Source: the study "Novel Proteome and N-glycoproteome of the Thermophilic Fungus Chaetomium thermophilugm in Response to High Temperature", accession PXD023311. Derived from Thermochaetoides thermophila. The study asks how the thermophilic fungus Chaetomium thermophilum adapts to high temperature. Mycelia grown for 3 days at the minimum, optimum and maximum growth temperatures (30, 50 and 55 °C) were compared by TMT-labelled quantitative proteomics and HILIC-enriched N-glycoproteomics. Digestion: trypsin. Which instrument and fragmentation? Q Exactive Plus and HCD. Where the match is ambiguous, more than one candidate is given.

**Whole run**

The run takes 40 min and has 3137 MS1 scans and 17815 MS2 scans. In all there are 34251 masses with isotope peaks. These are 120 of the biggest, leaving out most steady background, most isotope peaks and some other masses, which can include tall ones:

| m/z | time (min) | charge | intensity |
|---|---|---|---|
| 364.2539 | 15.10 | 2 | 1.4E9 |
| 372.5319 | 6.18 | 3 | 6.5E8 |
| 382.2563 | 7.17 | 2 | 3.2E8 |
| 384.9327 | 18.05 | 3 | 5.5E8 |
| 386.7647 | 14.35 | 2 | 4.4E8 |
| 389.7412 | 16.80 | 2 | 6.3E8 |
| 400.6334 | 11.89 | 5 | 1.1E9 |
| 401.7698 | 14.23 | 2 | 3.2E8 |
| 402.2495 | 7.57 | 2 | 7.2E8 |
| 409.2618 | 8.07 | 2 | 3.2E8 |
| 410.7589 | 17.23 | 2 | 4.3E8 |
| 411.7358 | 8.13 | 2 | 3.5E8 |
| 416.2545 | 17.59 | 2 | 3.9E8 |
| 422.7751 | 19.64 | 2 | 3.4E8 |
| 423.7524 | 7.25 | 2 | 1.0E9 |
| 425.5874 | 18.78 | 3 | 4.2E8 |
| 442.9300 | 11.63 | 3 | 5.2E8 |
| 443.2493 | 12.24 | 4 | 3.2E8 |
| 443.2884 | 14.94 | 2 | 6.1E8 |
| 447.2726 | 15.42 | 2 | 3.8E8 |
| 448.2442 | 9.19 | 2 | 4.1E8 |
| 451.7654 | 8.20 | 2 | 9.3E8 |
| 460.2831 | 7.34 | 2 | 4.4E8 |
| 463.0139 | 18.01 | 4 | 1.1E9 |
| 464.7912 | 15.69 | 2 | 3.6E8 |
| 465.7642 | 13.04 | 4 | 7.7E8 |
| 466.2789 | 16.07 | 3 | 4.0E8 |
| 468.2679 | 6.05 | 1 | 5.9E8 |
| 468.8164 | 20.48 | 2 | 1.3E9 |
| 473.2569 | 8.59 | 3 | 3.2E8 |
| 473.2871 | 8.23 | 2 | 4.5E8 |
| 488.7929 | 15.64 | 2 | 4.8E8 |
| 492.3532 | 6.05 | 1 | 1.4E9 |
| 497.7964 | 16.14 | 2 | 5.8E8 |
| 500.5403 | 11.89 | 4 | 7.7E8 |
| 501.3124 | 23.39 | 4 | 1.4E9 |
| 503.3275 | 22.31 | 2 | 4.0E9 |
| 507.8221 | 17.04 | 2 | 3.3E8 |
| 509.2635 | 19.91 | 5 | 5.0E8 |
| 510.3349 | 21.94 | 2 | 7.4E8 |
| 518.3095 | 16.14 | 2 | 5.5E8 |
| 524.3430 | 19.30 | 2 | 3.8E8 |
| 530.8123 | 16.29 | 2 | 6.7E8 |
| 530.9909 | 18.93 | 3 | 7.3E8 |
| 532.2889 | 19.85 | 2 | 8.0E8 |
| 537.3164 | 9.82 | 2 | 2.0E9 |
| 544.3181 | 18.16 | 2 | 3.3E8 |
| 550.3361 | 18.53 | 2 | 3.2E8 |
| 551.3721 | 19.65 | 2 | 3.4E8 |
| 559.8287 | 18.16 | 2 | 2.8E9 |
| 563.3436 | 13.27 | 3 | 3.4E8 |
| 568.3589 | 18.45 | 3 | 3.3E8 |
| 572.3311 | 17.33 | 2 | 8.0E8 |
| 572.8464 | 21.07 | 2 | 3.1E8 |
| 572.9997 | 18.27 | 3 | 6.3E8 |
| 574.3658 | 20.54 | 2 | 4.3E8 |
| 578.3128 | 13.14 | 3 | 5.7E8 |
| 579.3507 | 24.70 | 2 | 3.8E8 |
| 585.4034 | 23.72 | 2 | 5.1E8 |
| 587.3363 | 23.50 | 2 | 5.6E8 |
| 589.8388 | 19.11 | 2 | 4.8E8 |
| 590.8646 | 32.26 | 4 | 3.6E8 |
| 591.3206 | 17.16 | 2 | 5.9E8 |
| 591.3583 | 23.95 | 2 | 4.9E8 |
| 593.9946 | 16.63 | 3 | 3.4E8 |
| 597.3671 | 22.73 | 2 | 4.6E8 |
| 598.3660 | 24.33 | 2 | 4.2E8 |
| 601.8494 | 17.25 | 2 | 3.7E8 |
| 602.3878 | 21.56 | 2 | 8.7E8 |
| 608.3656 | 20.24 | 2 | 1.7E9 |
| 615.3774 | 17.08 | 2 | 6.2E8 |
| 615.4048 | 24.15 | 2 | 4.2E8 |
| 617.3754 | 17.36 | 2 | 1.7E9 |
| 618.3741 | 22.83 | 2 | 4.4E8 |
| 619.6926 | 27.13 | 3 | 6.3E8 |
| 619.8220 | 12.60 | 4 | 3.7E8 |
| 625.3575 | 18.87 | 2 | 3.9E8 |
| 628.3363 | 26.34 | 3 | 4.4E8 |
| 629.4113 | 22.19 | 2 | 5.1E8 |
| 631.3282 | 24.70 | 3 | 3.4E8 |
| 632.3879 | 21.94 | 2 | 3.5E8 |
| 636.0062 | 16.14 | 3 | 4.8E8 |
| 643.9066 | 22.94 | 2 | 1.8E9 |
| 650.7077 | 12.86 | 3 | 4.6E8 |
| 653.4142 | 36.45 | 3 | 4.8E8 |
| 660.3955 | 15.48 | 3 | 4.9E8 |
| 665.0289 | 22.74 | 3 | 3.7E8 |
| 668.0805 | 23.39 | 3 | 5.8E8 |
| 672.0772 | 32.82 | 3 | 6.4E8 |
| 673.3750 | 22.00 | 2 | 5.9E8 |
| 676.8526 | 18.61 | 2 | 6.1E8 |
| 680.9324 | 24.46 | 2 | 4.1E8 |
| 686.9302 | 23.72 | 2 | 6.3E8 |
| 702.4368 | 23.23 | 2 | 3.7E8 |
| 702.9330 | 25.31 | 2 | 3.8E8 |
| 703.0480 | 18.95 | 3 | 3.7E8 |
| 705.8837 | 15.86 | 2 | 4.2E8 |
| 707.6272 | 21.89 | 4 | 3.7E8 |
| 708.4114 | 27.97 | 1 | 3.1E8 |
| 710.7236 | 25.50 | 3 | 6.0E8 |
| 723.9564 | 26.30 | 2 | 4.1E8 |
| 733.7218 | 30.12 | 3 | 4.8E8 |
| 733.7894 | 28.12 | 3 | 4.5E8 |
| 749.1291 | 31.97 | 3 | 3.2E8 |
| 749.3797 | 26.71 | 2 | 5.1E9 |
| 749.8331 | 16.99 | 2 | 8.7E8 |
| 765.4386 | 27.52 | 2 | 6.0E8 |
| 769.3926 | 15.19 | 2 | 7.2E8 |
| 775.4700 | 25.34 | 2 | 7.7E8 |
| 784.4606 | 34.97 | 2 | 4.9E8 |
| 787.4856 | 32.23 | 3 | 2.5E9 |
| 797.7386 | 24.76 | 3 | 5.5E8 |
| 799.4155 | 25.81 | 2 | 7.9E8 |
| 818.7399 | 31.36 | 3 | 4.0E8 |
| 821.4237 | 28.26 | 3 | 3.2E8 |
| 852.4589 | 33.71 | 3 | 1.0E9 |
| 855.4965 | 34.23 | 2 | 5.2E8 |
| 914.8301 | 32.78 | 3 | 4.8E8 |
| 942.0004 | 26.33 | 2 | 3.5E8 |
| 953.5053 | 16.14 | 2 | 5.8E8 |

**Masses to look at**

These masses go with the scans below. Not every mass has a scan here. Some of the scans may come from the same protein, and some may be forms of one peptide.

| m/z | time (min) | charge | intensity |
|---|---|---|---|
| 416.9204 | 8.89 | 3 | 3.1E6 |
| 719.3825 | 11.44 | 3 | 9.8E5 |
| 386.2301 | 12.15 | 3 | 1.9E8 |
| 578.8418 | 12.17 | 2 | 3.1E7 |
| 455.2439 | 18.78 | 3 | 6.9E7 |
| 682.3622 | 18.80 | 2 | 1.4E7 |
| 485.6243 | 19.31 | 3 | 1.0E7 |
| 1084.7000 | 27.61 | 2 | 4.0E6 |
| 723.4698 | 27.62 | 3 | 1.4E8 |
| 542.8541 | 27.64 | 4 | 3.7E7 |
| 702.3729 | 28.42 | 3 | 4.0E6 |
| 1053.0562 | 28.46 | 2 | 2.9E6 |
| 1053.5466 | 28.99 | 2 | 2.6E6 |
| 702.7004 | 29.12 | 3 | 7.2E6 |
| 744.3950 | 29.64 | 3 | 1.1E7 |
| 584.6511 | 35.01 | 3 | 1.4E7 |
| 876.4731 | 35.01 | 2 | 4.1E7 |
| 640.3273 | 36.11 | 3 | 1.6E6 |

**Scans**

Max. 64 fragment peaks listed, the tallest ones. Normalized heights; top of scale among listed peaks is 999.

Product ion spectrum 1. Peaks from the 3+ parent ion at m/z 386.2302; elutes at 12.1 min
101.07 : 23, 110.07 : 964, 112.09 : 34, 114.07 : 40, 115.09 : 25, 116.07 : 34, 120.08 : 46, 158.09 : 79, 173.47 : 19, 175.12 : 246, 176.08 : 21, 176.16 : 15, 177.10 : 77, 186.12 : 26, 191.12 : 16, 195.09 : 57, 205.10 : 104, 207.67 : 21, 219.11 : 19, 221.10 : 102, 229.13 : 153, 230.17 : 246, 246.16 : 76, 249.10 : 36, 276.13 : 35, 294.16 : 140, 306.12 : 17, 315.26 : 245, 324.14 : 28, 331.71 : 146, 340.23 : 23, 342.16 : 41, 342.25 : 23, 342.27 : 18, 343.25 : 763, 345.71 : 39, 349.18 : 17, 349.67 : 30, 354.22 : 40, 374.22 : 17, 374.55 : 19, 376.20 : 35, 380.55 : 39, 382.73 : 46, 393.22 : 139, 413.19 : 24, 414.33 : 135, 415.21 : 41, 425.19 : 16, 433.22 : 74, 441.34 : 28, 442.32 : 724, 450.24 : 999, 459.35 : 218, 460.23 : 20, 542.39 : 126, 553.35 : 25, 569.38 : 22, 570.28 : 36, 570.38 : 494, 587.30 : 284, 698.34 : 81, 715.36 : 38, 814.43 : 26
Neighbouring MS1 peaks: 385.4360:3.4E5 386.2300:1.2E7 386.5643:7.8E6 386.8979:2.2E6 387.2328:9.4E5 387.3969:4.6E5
Top hit: [TMT6plex]-LVQHGFAR
Conf.: almost certain
Alternative assignments: nothing close
From: Glucose-6-phosphate 1-epimerase (CTHT_0058850, G0SCY8, Chaetomium thermophilum)
Peak annotations:
| m/z | ion |
|---|---|
| 175.12 | y1 +R |
| 246.16 | y2 +A |
| 393.22 | y3 +F |
| 450.24 | y4 +G |
| 587.30 | y5 +H |
| 294.16 | y5²⁺ |
| 715.36 | y6 +Q |
| 814.43 | y7 +V |
| 343.25 | b1 +[TMT6plex]-L |
| 442.32 | b2 +V |
| 570.38 | b3 +Q |
| 354.22 | b4²⁺ +H |
| 382.73 | b5²⁺ +G |
| 158.09 | y1-NH3 |
| 229.13 | y2-NH3 |
| 376.20 | y3-NH3 |
| 433.22 | y4-NH3 |
| 570.28 | y5-NH3 |
| 698.34 | y6-NH3 |
| 349.67 | y6-NH3²⁺ |
| 553.35 | b3-NH3 |
| 345.71 | b4-NH3²⁺ |
| 374.22 | b5-NH3²⁺ |
| 315.26 | a1 |
| 414.33 | a2 |
| 542.39 | a3 |
| 380.55 | precursor-NH3³⁺ |
| 177.10 | internal-GF-CO |
| 191.12 | internal-FA-CO |
| 195.09 | internal-HG |
| 205.10 | internal-GF |
| 219.11 | internal-FA |
| 276.13 | internal-GFA |
| 342.16 | internal-HGF |
| 413.19 | internal-HGFA |
| 101.07 | Imm-Q |
| 110.07 | Imm-H |
| 112.09 | Imm-R-NH3 |
| 120.08 | Imm-F |
| 230.17 | intact tag |

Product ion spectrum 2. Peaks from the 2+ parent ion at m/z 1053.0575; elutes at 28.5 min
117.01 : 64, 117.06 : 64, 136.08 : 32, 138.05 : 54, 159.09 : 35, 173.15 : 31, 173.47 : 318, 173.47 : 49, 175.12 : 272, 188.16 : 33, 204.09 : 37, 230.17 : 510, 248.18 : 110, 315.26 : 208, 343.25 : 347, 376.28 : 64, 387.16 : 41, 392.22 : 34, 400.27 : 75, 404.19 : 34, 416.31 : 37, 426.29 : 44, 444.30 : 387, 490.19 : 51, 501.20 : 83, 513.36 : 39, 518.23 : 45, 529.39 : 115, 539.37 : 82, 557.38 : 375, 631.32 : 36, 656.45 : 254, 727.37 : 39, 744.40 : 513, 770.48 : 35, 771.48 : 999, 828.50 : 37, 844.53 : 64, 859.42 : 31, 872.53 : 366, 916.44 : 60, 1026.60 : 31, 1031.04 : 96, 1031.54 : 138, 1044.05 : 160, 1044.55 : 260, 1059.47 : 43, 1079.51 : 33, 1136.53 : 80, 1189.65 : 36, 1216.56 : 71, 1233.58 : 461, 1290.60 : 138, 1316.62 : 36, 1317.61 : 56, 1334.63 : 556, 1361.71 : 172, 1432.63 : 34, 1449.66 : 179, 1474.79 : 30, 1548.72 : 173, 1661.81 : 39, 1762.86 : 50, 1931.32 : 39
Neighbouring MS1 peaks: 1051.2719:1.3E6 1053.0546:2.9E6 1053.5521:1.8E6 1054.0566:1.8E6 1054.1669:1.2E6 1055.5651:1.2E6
Top hit: [TMT6plex]-LTIVDTPGYGDLINNDR
Conf.: almost certain
Alternative assignments: nothing close
From: Putative GTP binding protein (CTHT_0001700, G0RZ49, Chaetomium thermophilum)
Peak annotations:
| m/z | ion |
|---|---|
| 175.12 | y1 +R |
| 404.19 | y3 +ND |
| 518.23 | y4 +N |
| 631.32 | y5 +I |
| 744.40 | y6 +L |
| 859.42 | y7 +D |
| 916.44 | y8 +G |
| 1079.51 | y9 +Y |
| 1136.53 | y10 +G |
| 1233.58 | y11 +P |
| 1334.63 | y12 +T |
| 1449.66 | y13 +D |
| 1548.72 | y14 +V |
| 1661.81 | y15 +I |
| 1762.86 | y16 +T |
| 343.25 | b1 +[TMT6plex]-L |
| 444.30 | b2 +T |
| 557.38 | b3 +I |
| 656.45 | b4 +V |
| 771.48 | b5 +D |
| 872.53 | b6 +T |
| 1026.60 | b8 +PG |
| 1189.65 | b9 +Y |
| 1361.71 | b11 +GD |
| 1474.79 | b12 +L |
| 387.16 | y3-NH3 |
| 501.20 | y4-NH3 |
| 727.37 | y6-NH3 |
| 1216.56 | y11-NH3 |
| 1316.62 | y12-H2O |
| 1317.61 | y12-NH3 |
| 1432.63 | y13-NH3 |
| 426.29 | b2-H2O |
| 539.37 | b3-H2O |
| 315.26 | a1 |
| 416.31 | a2 |
| 529.39 | a3 |
| 844.53 | a6 |
| 1044.05 | precursor-H2O²⁺ |
| 1044.55 | precursor-NH3²⁺ |
| 490.19 | internal-PGYGD |
| 136.08 | Imm-Y |
| 230.17 | intact tag |

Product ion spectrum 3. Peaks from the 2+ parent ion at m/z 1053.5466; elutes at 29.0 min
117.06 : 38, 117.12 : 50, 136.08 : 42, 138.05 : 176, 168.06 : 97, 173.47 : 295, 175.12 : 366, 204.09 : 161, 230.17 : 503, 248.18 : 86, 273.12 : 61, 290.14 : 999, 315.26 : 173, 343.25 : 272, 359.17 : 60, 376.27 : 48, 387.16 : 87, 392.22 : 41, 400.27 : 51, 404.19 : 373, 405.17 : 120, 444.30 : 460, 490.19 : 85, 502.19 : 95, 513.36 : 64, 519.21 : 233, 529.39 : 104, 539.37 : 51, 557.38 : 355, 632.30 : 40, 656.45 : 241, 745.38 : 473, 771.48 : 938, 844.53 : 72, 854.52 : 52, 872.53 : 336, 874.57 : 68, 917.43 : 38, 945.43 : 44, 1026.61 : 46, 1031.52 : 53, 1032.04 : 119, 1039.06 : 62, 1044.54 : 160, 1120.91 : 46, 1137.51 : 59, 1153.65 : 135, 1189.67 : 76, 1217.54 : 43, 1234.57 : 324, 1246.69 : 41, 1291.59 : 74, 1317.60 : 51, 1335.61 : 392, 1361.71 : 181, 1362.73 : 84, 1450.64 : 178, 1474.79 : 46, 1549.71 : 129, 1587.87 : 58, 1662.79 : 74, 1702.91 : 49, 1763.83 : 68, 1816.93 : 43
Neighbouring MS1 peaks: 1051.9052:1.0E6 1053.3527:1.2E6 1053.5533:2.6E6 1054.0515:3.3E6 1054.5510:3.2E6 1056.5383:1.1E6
Compared with scan 2, the neutral mass is about 0.98 Da heavier. The peaks in common include scan 2's b5, b6, b8, b9, b11, b12, y1 and y3. Moved by the same mass: scan 2's y4 to 519.21, y5 to 632.30, y6 to 745.38, y8 to 917.43, y10 to 1137.51.
Top hit: [TMT6plex]-LTIVDTPGYGDLIN[Deamidated]NDR
Conf.: more likely than not
Alternative assignments: [TMT6plex]-LTIVDTPGYGDLINN[Deamidated]DR, less likely
The peaks do not settle the modification site.
From: Putative GTP binding protein (CTHT_0001700, G0RZ49, Chaetomium thermophilum)
Peak annotations (top candidate):
| m/z | ion |
|---|---|
| 175.12 | y1 +R |
| 290.14 | y2 +D |
| 404.19 | y3 +N |
| 519.21 | y4 +N[Deamidated] |
| 632.30 | y5 +I |
| 745.38 | y6 +L |
| 917.43 | y8 +GD |
| 1137.51 | y10 +GY |
| 1234.57 | y11 +P |
| 1335.61 | y12 +T |
| 1450.64 | y13 +D |
| 1549.71 | y14 +V |
| 1662.79 | y15 +I |
| 1763.83 | y16 +T |
| 343.25 | b1 +[TMT6plex]-L |
| 444.30 | b2 +T |
| 557.38 | b3 +I |
| 656.45 | b4 +V |
| 771.48 | b5 +D |
| 872.53 | b6 +T |
| 1026.61 | b8 +PG |
| 1189.67 | b9 +Y |
| 1246.69 | b10 +G |
| 1361.71 | b11 +D |
| 1474.79 | b12 +L |
| 1587.87 | b13 +I |
| 1702.91 | b14 +N[Deamidated] |
| 1816.93 | b15 +N |
| 273.12 | y2-NH3 |
| 387.16 | y3-NH3 |
| 502.19 | y4-NH3 |
| 1217.54 | y11-NH3 |
| 1317.60 | y12-H2O |
| 539.37 | b3-H2O |
| 854.52 | b6-H2O |
| 315.26 | a1 |
| 529.39 | a3 |
| 844.53 | a6 |
| 1044.54 | precursor-H2O²⁺ |
| 490.19 | internal-PGYGD |
| 136.08 | Imm-Y |
| 230.17 | intact tag |

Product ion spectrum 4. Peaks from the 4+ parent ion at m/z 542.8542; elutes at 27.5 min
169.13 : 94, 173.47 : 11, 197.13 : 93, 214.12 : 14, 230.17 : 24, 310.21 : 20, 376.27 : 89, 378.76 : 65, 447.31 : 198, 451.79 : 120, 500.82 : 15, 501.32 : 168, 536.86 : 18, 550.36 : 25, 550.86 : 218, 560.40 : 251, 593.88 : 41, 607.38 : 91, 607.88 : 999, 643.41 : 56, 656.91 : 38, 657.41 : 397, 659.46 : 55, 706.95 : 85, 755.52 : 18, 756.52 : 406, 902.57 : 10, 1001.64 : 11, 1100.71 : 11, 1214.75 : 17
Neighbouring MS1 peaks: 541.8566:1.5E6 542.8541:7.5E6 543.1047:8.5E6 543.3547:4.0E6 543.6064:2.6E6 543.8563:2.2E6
Top hit: [TMT6plex]-K[TMT6plex]LSDVVNVVPVIAK[TMT6plex]
Conf.: almost certain
Alternative assignments: nothing close
From: Putative GTP binding protein (CTHT_0001700, G0RZ49, Chaetomium thermophilum)
Peak annotations:
| m/z | ion |
|---|---|
| 376.27 | y1 +K[TMT6plex] |
| 447.31 | y2 +A |
| 560.40 | y3 +I |
| 659.46 | y4 +V |
| 756.52 | y5 +P |
| 378.76 | y5²⁺ |
| 902.57 | b4 |
| 451.79 | b4²⁺ |
| 1001.64 | b5 +V |
| 501.32 | b5²⁺ |
| 1100.71 | b6 +V |
| 550.86 | b6²⁺ |
| 1214.75 | b7 +N |
| 607.88 | b7²⁺ |
| 657.41 | b8²⁺ +V |
| 706.95 | b9²⁺ +V |
| 169.13 | internal-VP-CO |
| 197.13 | internal-VP |
| 214.12 | internal-VN |
| 310.21 | internal-PVI |
| 230.17 | intact tag |

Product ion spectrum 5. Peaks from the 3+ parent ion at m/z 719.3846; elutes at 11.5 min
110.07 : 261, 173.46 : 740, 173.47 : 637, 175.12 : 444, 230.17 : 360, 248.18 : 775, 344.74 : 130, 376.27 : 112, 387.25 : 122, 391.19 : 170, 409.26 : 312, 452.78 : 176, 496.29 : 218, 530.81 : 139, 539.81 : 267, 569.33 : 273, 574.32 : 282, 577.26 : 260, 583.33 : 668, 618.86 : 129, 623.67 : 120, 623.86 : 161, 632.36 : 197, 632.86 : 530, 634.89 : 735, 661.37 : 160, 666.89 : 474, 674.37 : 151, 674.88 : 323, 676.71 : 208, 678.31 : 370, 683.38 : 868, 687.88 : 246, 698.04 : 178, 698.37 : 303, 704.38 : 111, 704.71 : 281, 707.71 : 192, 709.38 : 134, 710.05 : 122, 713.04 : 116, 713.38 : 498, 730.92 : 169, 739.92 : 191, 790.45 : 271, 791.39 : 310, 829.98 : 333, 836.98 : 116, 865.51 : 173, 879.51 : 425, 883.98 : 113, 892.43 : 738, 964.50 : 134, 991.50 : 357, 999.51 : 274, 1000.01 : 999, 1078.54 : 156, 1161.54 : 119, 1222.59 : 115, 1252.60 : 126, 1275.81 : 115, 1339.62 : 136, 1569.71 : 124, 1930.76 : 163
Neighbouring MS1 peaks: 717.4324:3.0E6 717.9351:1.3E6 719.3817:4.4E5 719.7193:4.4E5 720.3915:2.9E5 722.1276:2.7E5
Top hit: [TMT6plex]-K[TMT6plex]TESSSSVTITGETDR
Conf.: almost certain
Alternative assignments: nothing close
From: Glucose-6-phosphate 1-epimerase (CTHT_0058850, G0SCY8, Chaetomium thermophilum)
Peak annotations:
| m/z | ion |
|---|---|
| 175.12 | y1 +R |
| 391.19 | y3 +TD |
| 577.26 | y5 +GE |
| 678.31 | y6 +T |
| 791.39 | y7 +I |
| 892.43 | y8 +T |
| 991.50 | y9 +V |
| 1078.54 | y10 +S |
| 1252.60 | y12 +SS |
| 1339.62 | y13 +S |
| 1569.71 | y15 +TE |
| 344.74 | b2²⁺ +[TMT6plex]-K[TMT6plex]T |
| 409.26 | b3²⁺ +E |
| 452.78 | b4²⁺ +S |
| 496.29 | b5²⁺ +S |
| 539.81 | b6²⁺ +S |
| 583.33 | b7²⁺ +S |
| 632.86 | b8²⁺ +V |
| 683.38 | b9²⁺ +T |
| 739.92 | b10²⁺ +I |
| 790.45 | b11²⁺ +T |
| 530.81 | b6-H2O²⁺ |
| 574.32 | b7-H2O²⁺ |
| 623.86 | b8-H2O²⁺ |
| 674.37 | b9-H2O²⁺ |
| 730.92 | b10-H2O²⁺ |
| 713.38 | precursor-H2O³⁺ |
| 230.17 | intact tag |

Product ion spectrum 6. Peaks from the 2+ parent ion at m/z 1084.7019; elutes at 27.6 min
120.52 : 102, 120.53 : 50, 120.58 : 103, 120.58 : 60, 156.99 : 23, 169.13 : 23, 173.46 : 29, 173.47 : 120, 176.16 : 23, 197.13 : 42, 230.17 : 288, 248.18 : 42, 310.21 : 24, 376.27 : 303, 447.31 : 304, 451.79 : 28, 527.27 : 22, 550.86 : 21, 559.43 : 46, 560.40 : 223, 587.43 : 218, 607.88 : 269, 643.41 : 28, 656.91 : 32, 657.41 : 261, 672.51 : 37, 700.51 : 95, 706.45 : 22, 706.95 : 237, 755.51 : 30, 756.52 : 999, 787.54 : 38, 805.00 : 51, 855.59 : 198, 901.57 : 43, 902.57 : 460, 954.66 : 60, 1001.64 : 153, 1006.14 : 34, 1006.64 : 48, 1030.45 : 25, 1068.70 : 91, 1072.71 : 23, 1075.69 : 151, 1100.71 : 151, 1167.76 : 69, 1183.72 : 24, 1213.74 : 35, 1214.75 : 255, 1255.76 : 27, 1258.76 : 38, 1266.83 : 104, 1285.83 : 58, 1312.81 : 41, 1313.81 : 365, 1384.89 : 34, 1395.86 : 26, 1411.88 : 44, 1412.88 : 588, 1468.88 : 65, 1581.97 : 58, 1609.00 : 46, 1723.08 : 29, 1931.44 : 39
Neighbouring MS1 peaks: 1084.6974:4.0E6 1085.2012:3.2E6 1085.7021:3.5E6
Same neutral mass as scan 4, at another charge and at about the same time. Shared peaks include that scan's b7, b7²⁺, b8²⁺, b9²⁺, y1, y2, y3 and y5.
Top hit: [TMT6plex]-K[TMT6plex]LSDVVNVVPVIAK[TMT6plex]
Conf.: almost certain
Alternative assignments: nothing close
From: Putative GTP binding protein (CTHT_0001700, G0RZ49, Chaetomium thermophilum)
Peak annotations:
| m/z | ion |
|---|---|
| 376.27 | y1 +K[TMT6plex] |
| 447.31 | y2 +A |
| 560.40 | y3 +I |
| 756.52 | y5 +PV |
| 855.59 | y6 +V |
| 954.66 | y7 +V |
| 1068.70 | y8 +N |
| 1167.76 | y9 +V |
| 1266.83 | y10 +V |
| 1468.88 | y12 +SD |
| 1581.97 | y13 +L |
| 587.43 | b1 +[TMT6plex]-K[TMT6plex] |
| 700.51 | b2 +L |
| 787.54 | b3 +S |
| 902.57 | b4 +D |
| 1001.64 | b5 +V |
| 1100.71 | b6 +V |
| 1214.75 | b7 +N |
| 607.88 | b7²⁺ |
| 1313.81 | b8 +V |
| 657.41 | b8²⁺ |
| 1412.88 | b9 +V |
| 706.95 | b9²⁺ |
| 1609.00 | b11 +PV |
| 805.00 | b11²⁺ |
| 1395.86 | b9-NH3 |
| 559.43 | a1 |
| 672.51 | a2 |
| 1072.71 | a6 |
| 1384.89 | a9 |
| 1075.69 | precursor-H2O²⁺ |
| 169.13 | internal-VP-CO |
| 197.13 | internal-VP |
| 310.21 | internal-PVI |
| 230.17 | intact tag |

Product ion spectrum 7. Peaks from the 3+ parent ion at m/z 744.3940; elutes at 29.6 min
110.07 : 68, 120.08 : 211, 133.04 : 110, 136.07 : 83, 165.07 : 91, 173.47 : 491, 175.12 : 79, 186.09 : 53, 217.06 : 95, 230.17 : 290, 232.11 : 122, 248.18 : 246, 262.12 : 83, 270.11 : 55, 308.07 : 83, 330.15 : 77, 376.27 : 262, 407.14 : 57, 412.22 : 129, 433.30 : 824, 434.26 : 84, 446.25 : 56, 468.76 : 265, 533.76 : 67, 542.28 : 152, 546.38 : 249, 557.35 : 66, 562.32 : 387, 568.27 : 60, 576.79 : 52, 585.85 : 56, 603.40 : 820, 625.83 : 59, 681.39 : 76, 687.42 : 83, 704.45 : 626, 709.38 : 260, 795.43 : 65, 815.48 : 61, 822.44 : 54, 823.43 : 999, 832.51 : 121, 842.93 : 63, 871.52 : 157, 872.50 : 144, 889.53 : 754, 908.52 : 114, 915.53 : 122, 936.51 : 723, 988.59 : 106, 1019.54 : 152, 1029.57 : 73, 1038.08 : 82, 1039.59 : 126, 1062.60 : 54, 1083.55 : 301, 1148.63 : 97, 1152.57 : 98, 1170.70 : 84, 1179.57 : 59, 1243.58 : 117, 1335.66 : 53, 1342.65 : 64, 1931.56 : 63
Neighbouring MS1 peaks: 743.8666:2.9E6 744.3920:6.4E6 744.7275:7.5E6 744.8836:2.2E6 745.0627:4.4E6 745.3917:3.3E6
Top hit: [TMT6plex]-GFQFNIM[Oxidation]C[Carbamidomethyl]VGQTGLGK[TMT6plex]
Conf.: almost certain
Alternative assignments: nothing close
From: Putative GTP binding protein (CTHT_0001700, G0RZ49, Chaetomium thermophilum)
Peak annotations:
| m/z | ion |
|---|---|
| 376.27 | y1 +K[TMT6plex] |
| 433.30 | y2 +G |
| 546.38 | y3 +L |
| 603.40 | y4 +G |
| 704.45 | y5 +T |
| 832.51 | y6 +Q |
| 889.53 | y7 +G |
| 988.59 | y8 +V |
| 1148.63 | y9 +C[Carbamidomethyl] |
| 434.26 | b2 +[TMT6plex]-GF |
| 562.32 | b3 +Q |
| 709.38 | b4 +F |
| 823.43 | b5 +N |
| 936.51 | b6 +I |
| 1083.55 | b7 +M[Oxidation] |
| 1243.58 | b8 +C[Carbamidomethyl] |
| 1342.65 | b9 +V |
| 687.42 | y5-NH3 |
| 815.48 | y6-NH3 |
| 871.52 | y7-H2O |
| 872.50 | y7-NH3 |
| 1019.54 | b7-CH4SO |
| 1179.57 | b8-CH4SO |
| 1335.66 | b10-CH4SO |
| 681.39 | a4 |
| 795.43 | a5 |
| 908.52 | a6 |
| 186.09 | internal-GQ |
| 262.12 | internal-FN |
| 308.07 | internal-M[Oxidation]C[Carbamidomethyl] |
| 407.14 | internal-M[Oxidation]C[Carbamidomethyl]V |
| 120.08 | Imm-F |
| 133.04 | Imm-C(cam) |
| 230.17 | intact tag |

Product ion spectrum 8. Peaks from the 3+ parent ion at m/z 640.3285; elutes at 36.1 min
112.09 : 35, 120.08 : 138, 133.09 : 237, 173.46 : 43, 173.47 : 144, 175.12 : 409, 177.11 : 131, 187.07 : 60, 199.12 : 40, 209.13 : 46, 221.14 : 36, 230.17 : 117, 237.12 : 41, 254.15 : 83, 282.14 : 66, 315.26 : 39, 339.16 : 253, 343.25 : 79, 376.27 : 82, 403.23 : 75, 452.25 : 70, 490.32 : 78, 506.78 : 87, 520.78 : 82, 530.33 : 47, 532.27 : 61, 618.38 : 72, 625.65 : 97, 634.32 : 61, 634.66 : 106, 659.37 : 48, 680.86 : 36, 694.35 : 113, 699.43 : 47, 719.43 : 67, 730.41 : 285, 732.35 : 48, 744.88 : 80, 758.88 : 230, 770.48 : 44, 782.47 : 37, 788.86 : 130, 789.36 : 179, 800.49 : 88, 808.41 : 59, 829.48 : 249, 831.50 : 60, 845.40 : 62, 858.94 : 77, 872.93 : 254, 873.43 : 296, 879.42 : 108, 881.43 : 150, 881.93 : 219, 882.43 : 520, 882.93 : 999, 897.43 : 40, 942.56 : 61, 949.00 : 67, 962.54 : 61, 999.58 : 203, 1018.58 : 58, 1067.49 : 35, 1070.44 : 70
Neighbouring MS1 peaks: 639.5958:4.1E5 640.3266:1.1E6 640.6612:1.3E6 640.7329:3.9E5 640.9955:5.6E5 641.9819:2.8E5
Top hit: [TMT6plex]-IFQTLGEFAEEVER + a sodium ion in place of a proton (+21.982 Da) (site open)
Conf.: highly likely
Alternative assignments: nothing close
From: Uncharacterized protein (CTHT_0073750, G0SHX9, Chaetomium thermophilum)
Peak annotations:
| m/z | ion |
|---|---|
| 175.12 | y1 +R |
| 403.23 | y3 +VE |
| 532.27 | y4 +E |
| 732.35 | y6 +AE |
| 879.42 | y7 +F |
| 788.86 | y13²⁺ |
| 343.25 | b1 +[TMT6plex]-I |
| 490.32 | b2 +F |
| 618.38 | b3 +Q |
| 719.43 | b4 +T |
| 1070.44 | y9-NH3 |
| 315.26 | a1 |
| 634.32 | precursor-H2O³⁺ |
| 634.66 | precursor-NH3³⁺ |
| 112.09 | Imm-R-NH3 |
| 120.08 | Imm-F |
| 230.17 | intact tag |
| 789.36 | y13²⁺ isotope |

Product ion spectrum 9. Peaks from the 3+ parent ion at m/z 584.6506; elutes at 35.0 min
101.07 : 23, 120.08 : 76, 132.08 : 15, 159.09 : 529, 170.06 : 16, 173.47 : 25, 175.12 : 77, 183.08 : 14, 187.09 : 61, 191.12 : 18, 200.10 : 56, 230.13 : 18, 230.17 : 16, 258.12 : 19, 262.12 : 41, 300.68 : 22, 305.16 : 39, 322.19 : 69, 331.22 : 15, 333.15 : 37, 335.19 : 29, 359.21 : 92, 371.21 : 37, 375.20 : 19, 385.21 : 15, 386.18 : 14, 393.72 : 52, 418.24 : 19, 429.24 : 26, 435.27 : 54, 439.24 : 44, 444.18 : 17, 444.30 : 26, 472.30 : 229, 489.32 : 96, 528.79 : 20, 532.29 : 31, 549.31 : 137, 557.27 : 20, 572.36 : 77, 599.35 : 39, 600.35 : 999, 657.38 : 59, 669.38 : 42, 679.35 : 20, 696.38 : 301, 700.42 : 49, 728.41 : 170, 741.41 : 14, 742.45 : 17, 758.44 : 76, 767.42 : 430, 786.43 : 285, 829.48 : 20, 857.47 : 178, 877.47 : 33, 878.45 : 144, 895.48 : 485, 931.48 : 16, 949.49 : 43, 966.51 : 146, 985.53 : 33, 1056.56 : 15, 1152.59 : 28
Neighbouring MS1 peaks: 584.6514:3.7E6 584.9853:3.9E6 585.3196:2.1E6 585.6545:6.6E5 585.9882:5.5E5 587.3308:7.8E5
Top hit: [TMT6plex]-ELQWAQAFNIFR
Conf.: almost certain
Alternative assignments: nothing close
From: Aminoglycoside phosphotransferase domain-containing protein (CTHT_0003060, G0RZI3, Chaetomium thermophilum)
Peak annotations:
| m/z | ion |
|---|---|
| 175.12 | y1 +R |
| 322.19 | y2 +F |
| 435.27 | y3 +I |
| 549.31 | y4 +N |
| 696.38 | y5 +F |
| 767.42 | y6 +A |
| 895.48 | y7 +Q |
| 966.51 | y8 +A |
| 1152.59 | y9 +W |
| 359.21 | b1 +[TMT6plex]-E |
| 472.30 | b2 +L |
| 600.35 | b3 +Q |
| 786.43 | b4 +W |
| 857.47 | b5 +A |
| 985.53 | b6 +Q |
| 1056.56 | b7 +A |
| 305.16 | y2-NH3 |
| 418.24 | y3-NH3 |
| 532.29 | y4-NH3 |
| 679.35 | y5-NH3 |
| 878.45 | y7-NH3 |
| 949.49 | y8-NH3 |
| 331.22 | a1 |
| 444.30 | a2 |
| 572.36 | a3 |
| 758.44 | a4 |
| 829.48 | a5 |
| 200.10 | internal-AQ |
| 230.13 | internal-WA-CO |
| 258.12 | internal-WA |
| 262.12 | internal-FN |
| 333.15 | internal-AFN |
| 375.20 | internal-FNI |
| 386.18 | internal-QWA |
| 101.07 | Imm-Q |
| 120.08 | Imm-F |
| 159.09 | Imm-W |
| 230.17 | intact tag |

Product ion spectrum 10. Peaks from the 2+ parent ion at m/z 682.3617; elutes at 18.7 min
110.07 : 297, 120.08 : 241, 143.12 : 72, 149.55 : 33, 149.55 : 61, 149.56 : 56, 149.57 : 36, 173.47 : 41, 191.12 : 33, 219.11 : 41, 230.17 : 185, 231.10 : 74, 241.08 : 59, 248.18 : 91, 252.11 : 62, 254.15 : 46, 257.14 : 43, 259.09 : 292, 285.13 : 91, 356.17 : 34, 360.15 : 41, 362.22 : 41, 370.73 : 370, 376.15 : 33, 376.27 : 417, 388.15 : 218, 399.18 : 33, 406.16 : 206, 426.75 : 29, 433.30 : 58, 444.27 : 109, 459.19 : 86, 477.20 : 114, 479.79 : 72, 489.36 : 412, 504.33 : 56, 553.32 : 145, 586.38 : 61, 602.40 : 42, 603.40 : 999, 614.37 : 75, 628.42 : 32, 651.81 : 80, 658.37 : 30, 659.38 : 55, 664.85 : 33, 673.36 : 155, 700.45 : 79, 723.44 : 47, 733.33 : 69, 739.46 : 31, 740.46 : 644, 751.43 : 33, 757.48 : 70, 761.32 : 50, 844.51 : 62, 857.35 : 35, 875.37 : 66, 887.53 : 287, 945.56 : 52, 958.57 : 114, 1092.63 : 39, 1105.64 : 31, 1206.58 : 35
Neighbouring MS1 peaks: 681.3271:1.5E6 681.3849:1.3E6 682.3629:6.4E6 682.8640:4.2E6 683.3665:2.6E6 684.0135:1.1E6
Top hit: EEFAFHNLK[TMT6plex]
Conf.: almost certain
Alternative assignments: nothing close
From: Putative GTP binding protein (CTHT_0001700, G0RZ49, Chaetomium thermophilum)
Peak annotations:
| m/z | ion |
|---|---|
| 376.27 | y1 +K[TMT6plex] |
| 489.36 | y2 +L |
| 603.40 | y3 +N |
| 740.46 | y4 +H |
| 370.73 | y4²⁺ |
| 887.53 | y5 +F |
| 444.27 | y5²⁺ |
| 958.57 | y6 +A |
| 479.79 | y6²⁺ |
| 1105.64 | y7 +F |
| 553.32 | y7²⁺ |
| 259.09 | b2 +EE |
| 406.16 | b3 +F |
| 477.20 | b4 +A |
| 761.32 | b6 +FH |
| 875.37 | b7 +N |
| 586.38 | y3-NH3 |
| 723.44 | y4-NH3 |
| 362.22 | y4-NH3²⁺ |
| 241.08 | b2-H2O |
| 388.15 | b3-H2O |
| 459.19 | b4-H2O |
| 857.35 | b7-H2O |
| 231.10 | a2 |
| 733.33 | a6 |
| 673.36 | precursor-H2O²⁺ |
| 191.12 | internal-FA-CO |
| 219.11 | internal-FA |
| 252.11 | internal-HN |
| 257.14 | internal-FH-CO |
| 285.13 | internal-FH |
| 356.17 | internal-AFH |
| 399.18 | internal-FHN |
| 110.07 | Imm-H |
| 120.08 | Imm-F |
| 230.17 | intact tag |

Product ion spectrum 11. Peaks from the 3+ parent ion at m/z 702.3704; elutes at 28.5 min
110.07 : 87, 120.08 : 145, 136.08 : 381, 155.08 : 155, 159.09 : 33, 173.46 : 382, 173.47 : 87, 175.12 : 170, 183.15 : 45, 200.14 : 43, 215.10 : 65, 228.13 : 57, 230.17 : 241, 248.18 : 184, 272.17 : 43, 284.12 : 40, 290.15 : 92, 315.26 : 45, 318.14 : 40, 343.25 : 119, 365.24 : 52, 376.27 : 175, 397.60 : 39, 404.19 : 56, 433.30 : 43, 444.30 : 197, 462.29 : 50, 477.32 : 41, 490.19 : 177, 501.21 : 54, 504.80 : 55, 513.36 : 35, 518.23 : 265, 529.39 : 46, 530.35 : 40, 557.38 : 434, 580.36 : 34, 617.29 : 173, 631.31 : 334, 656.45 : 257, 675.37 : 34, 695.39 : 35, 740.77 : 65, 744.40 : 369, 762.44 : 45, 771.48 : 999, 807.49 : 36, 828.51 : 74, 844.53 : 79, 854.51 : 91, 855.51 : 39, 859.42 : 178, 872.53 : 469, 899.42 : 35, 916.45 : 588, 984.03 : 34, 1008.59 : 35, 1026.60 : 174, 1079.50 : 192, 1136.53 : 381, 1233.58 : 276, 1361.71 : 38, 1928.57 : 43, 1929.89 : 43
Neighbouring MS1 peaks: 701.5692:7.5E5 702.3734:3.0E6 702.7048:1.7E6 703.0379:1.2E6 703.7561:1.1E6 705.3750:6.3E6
Same neutral mass as scan 2, at another charge and at about the same time. Recurring here: that scan's y4, y5, y6, y7, y8, y9, y10 and y11.
Top hit: [TMT6plex]-LTIVDTPGYGDLINNDR
Conf.: almost certain
Alternative assignments: nothing close
From: Putative GTP binding protein (CTHT_0001700, G0RZ49, Chaetomium thermophilum)
Peak annotations:
| m/z | ion |
|---|---|
| 175.12 | y1 +R |
| 290.15 | y2 +D |
| 404.19 | y3 +N |
| 518.23 | y4 +N |
| 631.31 | y5 +I |
| 744.40 | y6 +L |
| 859.42 | y7 +D |
| 916.45 | y8 +G |
| 1079.50 | y9 +Y |
| 1136.53 | y10 +G |
| 1233.58 | y11 +P |
| 617.29 | y11²⁺ |
| 343.25 | b1 +[TMT6plex]-L |
| 444.30 | b2 +T |
| 557.38 | b3 +I |
| 656.45 | b4 +V |
| 771.48 | b5 +D |
| 872.53 | b6 +T |
| 1026.60 | b8 +PG |
| 1361.71 | b11 +YGD |
| 501.21 | y4-NH3 |
| 899.42 | y8-NH3 |
| 854.51 | b6-H2O |
| 1008.59 | b8-H2O |
| 315.26 | a1 |
| 529.39 | a3 |
| 844.53 | a6 |
| 155.08 | internal-PG |
| 200.14 | internal-IN-CO |
| 215.10 | internal-VD |
| 228.13 | internal-IN |
| 318.14 | internal-PGY |
| 490.19 | internal-PGYGD |
| 136.08 | Imm-Y |
| 230.17 | intact tag |

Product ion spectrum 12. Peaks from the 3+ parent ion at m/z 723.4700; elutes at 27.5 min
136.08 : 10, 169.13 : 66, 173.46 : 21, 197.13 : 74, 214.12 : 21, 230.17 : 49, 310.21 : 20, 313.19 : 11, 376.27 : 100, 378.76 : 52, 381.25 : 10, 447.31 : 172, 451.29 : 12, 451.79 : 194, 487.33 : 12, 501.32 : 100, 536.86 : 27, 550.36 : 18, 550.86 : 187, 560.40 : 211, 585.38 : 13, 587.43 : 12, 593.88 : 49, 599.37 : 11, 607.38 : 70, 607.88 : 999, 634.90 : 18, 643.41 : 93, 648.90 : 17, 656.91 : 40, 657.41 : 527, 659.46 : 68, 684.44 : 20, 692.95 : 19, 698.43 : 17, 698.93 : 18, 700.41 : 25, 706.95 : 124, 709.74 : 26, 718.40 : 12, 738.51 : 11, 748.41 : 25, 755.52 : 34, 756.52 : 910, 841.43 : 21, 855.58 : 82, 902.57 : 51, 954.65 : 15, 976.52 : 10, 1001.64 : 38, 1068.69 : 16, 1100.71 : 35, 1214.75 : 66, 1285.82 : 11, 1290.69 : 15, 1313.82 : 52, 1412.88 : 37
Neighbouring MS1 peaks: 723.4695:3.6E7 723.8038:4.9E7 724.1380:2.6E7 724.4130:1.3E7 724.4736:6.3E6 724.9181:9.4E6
The same neutral mass as scan 4, in a different charge state and at about the same time. The peaks in common include that scan's b8²⁺, b9²⁺, y1, y2, y3, y4, y5 and y5²⁺.
Top hit: [TMT6plex]-K[TMT6plex]LSDVVNVVPVIAK[TMT6plex]
Conf.: almost certain
Alternative assignments: nothing close
From: Putative GTP binding protein (CTHT_0001700, G0RZ49, Chaetomium thermophilum)
Peak annotations:
| m/z | ion |
|---|---|
| 376.27 | y1 +K[TMT6plex] |
| 447.31 | y2 +A |
| 560.40 | y3 +I |
| 659.46 | y4 +V |
| 756.52 | y5 +P |
| 378.76 | y5²⁺ |
| 855.58 | y6 +V |
| 954.65 | y7 +V |
| 1068.69 | y8 +N |
| 587.43 | b1 +[TMT6plex]-K[TMT6plex] |
| 902.57 | b4 +LSD |
| 451.79 | b4²⁺ |
| 1001.64 | b5 +V |
| 501.32 | b5²⁺ |
| 1100.71 | b6 +V |
| 550.86 | b6²⁺ |
| 1214.75 | b7 +N |
| 607.88 | b7²⁺ |
| 1313.82 | b8 +V |
| 657.41 | b8²⁺ |
| 1412.88 | b9 +V |
| 706.95 | b9²⁺ |
| 648.90 | b8-NH3²⁺ |
| 698.43 | b9-NH3²⁺ |
| 1285.82 | a8 |
| 169.13 | internal-VP-CO |
| 197.13 | internal-VP |
| 214.12 | internal-VN |
| 310.21 | internal-PVI |
| 313.19 | internal-VVN |
| 381.25 | internal-PVIA |
| 230.17 | intact tag |
| 698.93 | b9-NH3²⁺ isotope |

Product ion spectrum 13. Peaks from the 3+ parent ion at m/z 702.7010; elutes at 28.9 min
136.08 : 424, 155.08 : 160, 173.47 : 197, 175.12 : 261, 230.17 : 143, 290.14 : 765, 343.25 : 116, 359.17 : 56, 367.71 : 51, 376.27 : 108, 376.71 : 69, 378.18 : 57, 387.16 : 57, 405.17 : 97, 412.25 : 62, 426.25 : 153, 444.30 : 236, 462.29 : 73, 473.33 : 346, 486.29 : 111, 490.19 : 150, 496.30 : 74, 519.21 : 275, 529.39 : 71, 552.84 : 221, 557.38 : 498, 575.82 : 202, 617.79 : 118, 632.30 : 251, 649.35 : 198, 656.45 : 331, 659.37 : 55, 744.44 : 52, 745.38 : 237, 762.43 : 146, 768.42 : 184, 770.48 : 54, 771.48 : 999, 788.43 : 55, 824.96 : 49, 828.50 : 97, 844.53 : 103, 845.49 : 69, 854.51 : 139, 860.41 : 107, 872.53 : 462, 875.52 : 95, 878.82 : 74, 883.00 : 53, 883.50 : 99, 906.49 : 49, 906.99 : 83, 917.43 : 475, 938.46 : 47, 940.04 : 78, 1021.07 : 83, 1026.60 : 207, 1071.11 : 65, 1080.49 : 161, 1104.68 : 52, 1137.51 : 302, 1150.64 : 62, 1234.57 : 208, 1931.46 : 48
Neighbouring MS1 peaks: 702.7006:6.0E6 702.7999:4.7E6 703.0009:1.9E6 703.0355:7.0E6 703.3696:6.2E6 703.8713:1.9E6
Relative to scan 2, the neutral mass is about 0.98 Da heavier. Shared peaks include that scan's b1, b2, b3, b4, b5, b6, b8 and y1. Moved by the same mass: scan 2's y3 to 405.17, y4 to 519.21, y5 to 632.30, y6 to 745.38, y7 to 860.41.
Top hit: [TMT6plex]-LTIVDTPGYGDLINN[Deamidated]DR
Conf.: almost certain
Alternative assignments: nothing close
From: Putative GTP binding protein (CTHT_0001700, G0RZ49, Chaetomium thermophilum)
Peak annotations:
| m/z | ion |
|---|---|
| 175.12 | y1 +R |
| 290.14 | y2 +D |
| 405.17 | y3 +N[Deamidated] |
| 519.21 | y4 +N |
| 632.30 | y5 +I |
| 745.38 | y6 +L |
| 860.41 | y7 +D |
| 917.43 | y8 +G |
| 1080.49 | y9 +Y |
| 1137.51 | y10 +G |
| 1234.57 | y11 +P |
| 617.79 | y11²⁺ |
| 343.25 | b1 +[TMT6plex]-L |
| 444.30 | b2 +T |
| 557.38 | b3 +I |
| 656.45 | b4 +V |
| 771.48 | b5 +D |
| 872.53 | b6 +T |
| 1026.60 | b8 +PG |
| 387.16 | y3-H2O |
| 854.51 | b6-H2O |
| 529.39 | a3 |
| 844.53 | a6 |
| 155.08 | internal-PG |
| 490.19 | internal-PGYGD |
| 136.08 | Imm-Y |
| 230.17 | intact tag |

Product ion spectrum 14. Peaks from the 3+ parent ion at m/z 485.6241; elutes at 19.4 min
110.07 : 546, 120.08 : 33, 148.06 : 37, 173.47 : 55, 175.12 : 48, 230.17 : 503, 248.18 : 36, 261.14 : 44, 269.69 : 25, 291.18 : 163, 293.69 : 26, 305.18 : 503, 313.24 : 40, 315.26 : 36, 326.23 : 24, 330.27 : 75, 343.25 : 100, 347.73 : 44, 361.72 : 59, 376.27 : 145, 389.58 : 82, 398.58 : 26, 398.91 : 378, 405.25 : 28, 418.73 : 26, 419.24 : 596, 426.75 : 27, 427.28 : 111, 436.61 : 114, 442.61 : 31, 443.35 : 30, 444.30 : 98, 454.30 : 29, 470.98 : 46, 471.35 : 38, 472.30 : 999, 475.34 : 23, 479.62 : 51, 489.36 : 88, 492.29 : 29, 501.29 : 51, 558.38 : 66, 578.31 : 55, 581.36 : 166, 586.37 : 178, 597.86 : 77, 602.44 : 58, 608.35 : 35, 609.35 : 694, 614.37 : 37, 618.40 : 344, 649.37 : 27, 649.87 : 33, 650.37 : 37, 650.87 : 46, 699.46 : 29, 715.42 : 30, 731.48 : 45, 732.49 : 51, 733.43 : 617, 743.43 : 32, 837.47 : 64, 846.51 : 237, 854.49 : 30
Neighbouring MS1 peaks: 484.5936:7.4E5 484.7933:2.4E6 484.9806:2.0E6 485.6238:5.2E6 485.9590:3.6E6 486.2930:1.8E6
Top hit: [TMT6plex]-LEHLDK[TMT6plex]LE
Conf.: almost certain
Alternative assignments: nothing close
From: AP complex subunit sigma (CTHT_0034270, G0S658, Chaetomium thermophilum)
Peak annotations:
| m/z | ion |
|---|---|
| 148.06 | y1 +E |
| 261.14 | y2 +L |
| 618.40 | y3 +K[TMT6plex] |
| 733.43 | y4 +D |
| 846.51 | y5 +L |
| 492.29 | y6²⁺ +H |
| 343.25 | b1 +[TMT6plex]-L |
| 472.30 | b2 +E |
| 609.35 | b3 +H |
| 305.18 | b3²⁺ |
| 361.72 | b4²⁺ +L |
| 837.47 | b5 +D |
| 419.24 | b5²⁺ |
| 597.86 | b6²⁺ +K[TMT6plex] |
| 715.42 | y4-H2O |
| 315.26 | a1 |
| 444.30 | a2 |
| 581.36 | a3 |
| 479.62 | precursor-H2O³⁺ |
| 443.35 | internal-K[TMT6plex]L-CO |
| 471.35 | internal-K[TMT6plex]L |
| 586.37 | internal-LDK[TMT6plex] |
| 699.46 | internal-LDK[TMT6plex]L |
| 110.07 | Imm-H |
| 230.17 | intact tag |

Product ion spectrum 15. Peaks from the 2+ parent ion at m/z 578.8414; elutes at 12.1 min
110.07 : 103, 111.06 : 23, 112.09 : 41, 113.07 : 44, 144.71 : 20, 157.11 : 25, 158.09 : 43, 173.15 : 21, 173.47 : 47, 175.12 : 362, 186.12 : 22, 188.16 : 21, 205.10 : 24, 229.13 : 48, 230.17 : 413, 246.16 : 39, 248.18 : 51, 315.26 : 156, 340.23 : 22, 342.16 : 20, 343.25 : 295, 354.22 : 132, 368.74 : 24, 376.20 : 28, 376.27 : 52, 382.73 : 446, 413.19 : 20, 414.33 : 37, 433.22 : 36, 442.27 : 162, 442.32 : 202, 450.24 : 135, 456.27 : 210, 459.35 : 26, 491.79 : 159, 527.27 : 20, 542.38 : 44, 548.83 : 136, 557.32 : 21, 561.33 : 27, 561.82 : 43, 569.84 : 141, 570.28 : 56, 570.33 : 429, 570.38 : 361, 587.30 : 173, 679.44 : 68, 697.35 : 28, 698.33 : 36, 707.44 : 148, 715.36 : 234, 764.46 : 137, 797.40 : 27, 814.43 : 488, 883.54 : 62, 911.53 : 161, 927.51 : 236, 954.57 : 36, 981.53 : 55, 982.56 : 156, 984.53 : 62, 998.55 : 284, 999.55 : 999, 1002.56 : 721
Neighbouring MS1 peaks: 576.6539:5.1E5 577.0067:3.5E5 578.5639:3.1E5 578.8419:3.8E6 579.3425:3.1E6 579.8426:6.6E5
Same neutral mass as scan 1, at another charge and at about the same time. The peaks in common include scan 1's b4²⁺, b5²⁺, y1, y2, y4, y5, y6 and y7.
Top hit: [TMT6plex]-LVQHGFAR
Conf.: almost certain
Alternative assignments: nothing close
From: Glucose-6-phosphate 1-epimerase (CTHT_0058850, G0SCY8, Chaetomium thermophilum)
Peak annotations:
| m/z | ion |
|---|---|
| 175.12 | y1 +R |
| 246.16 | y2 +A |
| 450.24 | y4 +GF |
| 587.30 | y5 +H |
| 715.36 | y6 +Q |
| 814.43 | y7 +V |
| 343.25 | b1 +[TMT6plex]-L |
| 442.32 | b2 +V |
| 570.38 | b3 +Q |
| 707.44 | b4 +H |
| 354.22 | b4²⁺ |
| 764.46 | b5 +G |
| 382.73 | b5²⁺ |
| 911.53 | b6 +F |
| 456.27 | b6²⁺ |
| 982.56 | b7 +A |
| 491.79 | b7²⁺ |
| 157.11 | y1-H2O |
| 158.09 | y1-NH3 |
| 229.13 | y2-NH3 |
| 376.20 | y3-NH3 |
| 433.22 | y4-NH3 |
| 570.28 | y5-NH3 |
| 698.33 | y6-NH3 |
| 797.40 | y7-NH3 |
| 315.26 | a1 |
| 414.33 | a2 |
| 542.38 | a3 |
| 679.44 | a4 |
| 883.54 | a6 |
| 954.57 | a7 |
| 569.84 | precursor-H2O²⁺ |
| 570.33 | precursor-NH3²⁺ |
| 205.10 | internal-GF |
| 342.16 | internal-HGF |
| 413.19 | internal-HGFA |
| 110.07 | Imm-H |
| 112.09 | Imm-R-NH3 |
| 230.17 | intact tag |

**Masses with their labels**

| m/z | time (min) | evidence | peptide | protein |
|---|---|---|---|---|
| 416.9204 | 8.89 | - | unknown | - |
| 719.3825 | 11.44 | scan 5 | [TMT6plex]-K[TMT6plex]TESSSSVTITGETDR | Glucose-6-phosphate 1-epimerase (G0SCY8) |
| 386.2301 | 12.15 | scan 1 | [TMT6plex]-LVQHGFAR | Glucose-6-phosphate 1-epimerase (G0SCY8) |
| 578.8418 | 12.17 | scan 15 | [TMT6plex]-LVQHGFAR | Glucose-6-phosphate 1-epimerase (G0SCY8) |
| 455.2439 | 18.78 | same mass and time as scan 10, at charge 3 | EEFAFHNLK[TMT6plex] | Putative GTP binding protein (G0RZ49) |
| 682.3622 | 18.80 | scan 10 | EEFAFHNLK[TMT6plex] | Putative GTP binding protein (G0RZ49) |
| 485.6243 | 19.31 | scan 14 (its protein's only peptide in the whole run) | [TMT6plex]-LEHLDK[TMT6plex]LE | AP complex subunit sigma (G0S658) (rests on one peptide) |
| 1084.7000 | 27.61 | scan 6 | [TMT6plex]-K[TMT6plex]LSDVVNVVPVIAK[TMT6plex] | Putative GTP binding protein (G0RZ49) |
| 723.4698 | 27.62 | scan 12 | [TMT6plex]-K[TMT6plex]LSDVVNVVPVIAK[TMT6plex] | Putative GTP binding protein (G0RZ49) |
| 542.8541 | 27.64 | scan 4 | [TMT6plex]-K[TMT6plex]LSDVVNVVPVIAK[TMT6plex] | Putative GTP binding protein (G0RZ49) |
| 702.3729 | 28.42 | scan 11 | [TMT6plex]-LTIVDTPGYGDLINNDR | Putative GTP binding protein (G0RZ49) |
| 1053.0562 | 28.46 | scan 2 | [TMT6plex]-LTIVDTPGYGDLINNDR | Putative GTP binding protein (G0RZ49) |
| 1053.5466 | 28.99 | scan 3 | [TMT6plex]-LTIVDTPGYGDLIN[Deamidated]NDR (site uncertain) | Putative GTP binding protein (G0RZ49) |
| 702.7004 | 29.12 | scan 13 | [TMT6plex]-LTIVDTPGYGDLINN[Deamidated]DR | Putative GTP binding protein (G0RZ49) |
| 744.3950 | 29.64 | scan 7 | [TMT6plex]-GFQFNIM[Oxidation]C[Carbamidomethyl]VGQTGLGK[TMT6plex] | Putative GTP binding protein (G0RZ49) |
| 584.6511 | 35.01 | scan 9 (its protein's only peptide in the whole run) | [TMT6plex]-ELQWAQAFNIFR | Aminoglycoside phosphotransferase domain-containing protein (G0RZI3) (rests on one peptide) |
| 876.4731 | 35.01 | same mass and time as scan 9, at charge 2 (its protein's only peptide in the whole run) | [TMT6plex]-ELQWAQAFNIFR | Aminoglycoside phosphotransferase domain-containing protein (G0RZI3) (rests on one peptide) |
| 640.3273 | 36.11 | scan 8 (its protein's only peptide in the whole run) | [TMT6plex]-IFQTLGEFAEEVER and a sodium ion in place of a proton (+21.982 Da), position not fixed by the fragments | Uncharacterized protein (G0SHX9) (rests on one peptide) |

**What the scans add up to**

- Scans 1, 5 and 15: 2 peptides of Glucose-6-phosphate 1-epimerase (CTHT_0058850, G0SCY8, Chaetomium thermophilum). These scans cover residues 102-109 and 221-236 of its 335 residues.
- Scans 2, 3, 4, 6, 7, 10, 11, 12 and 13: 4 peptides of Putative GTP binding protein (CTHT_0001700, G0RZ49, Chaetomium thermophilum). These scans cover residues 32-47, 94-110, 168-181 and 199-207 of its 343 residues.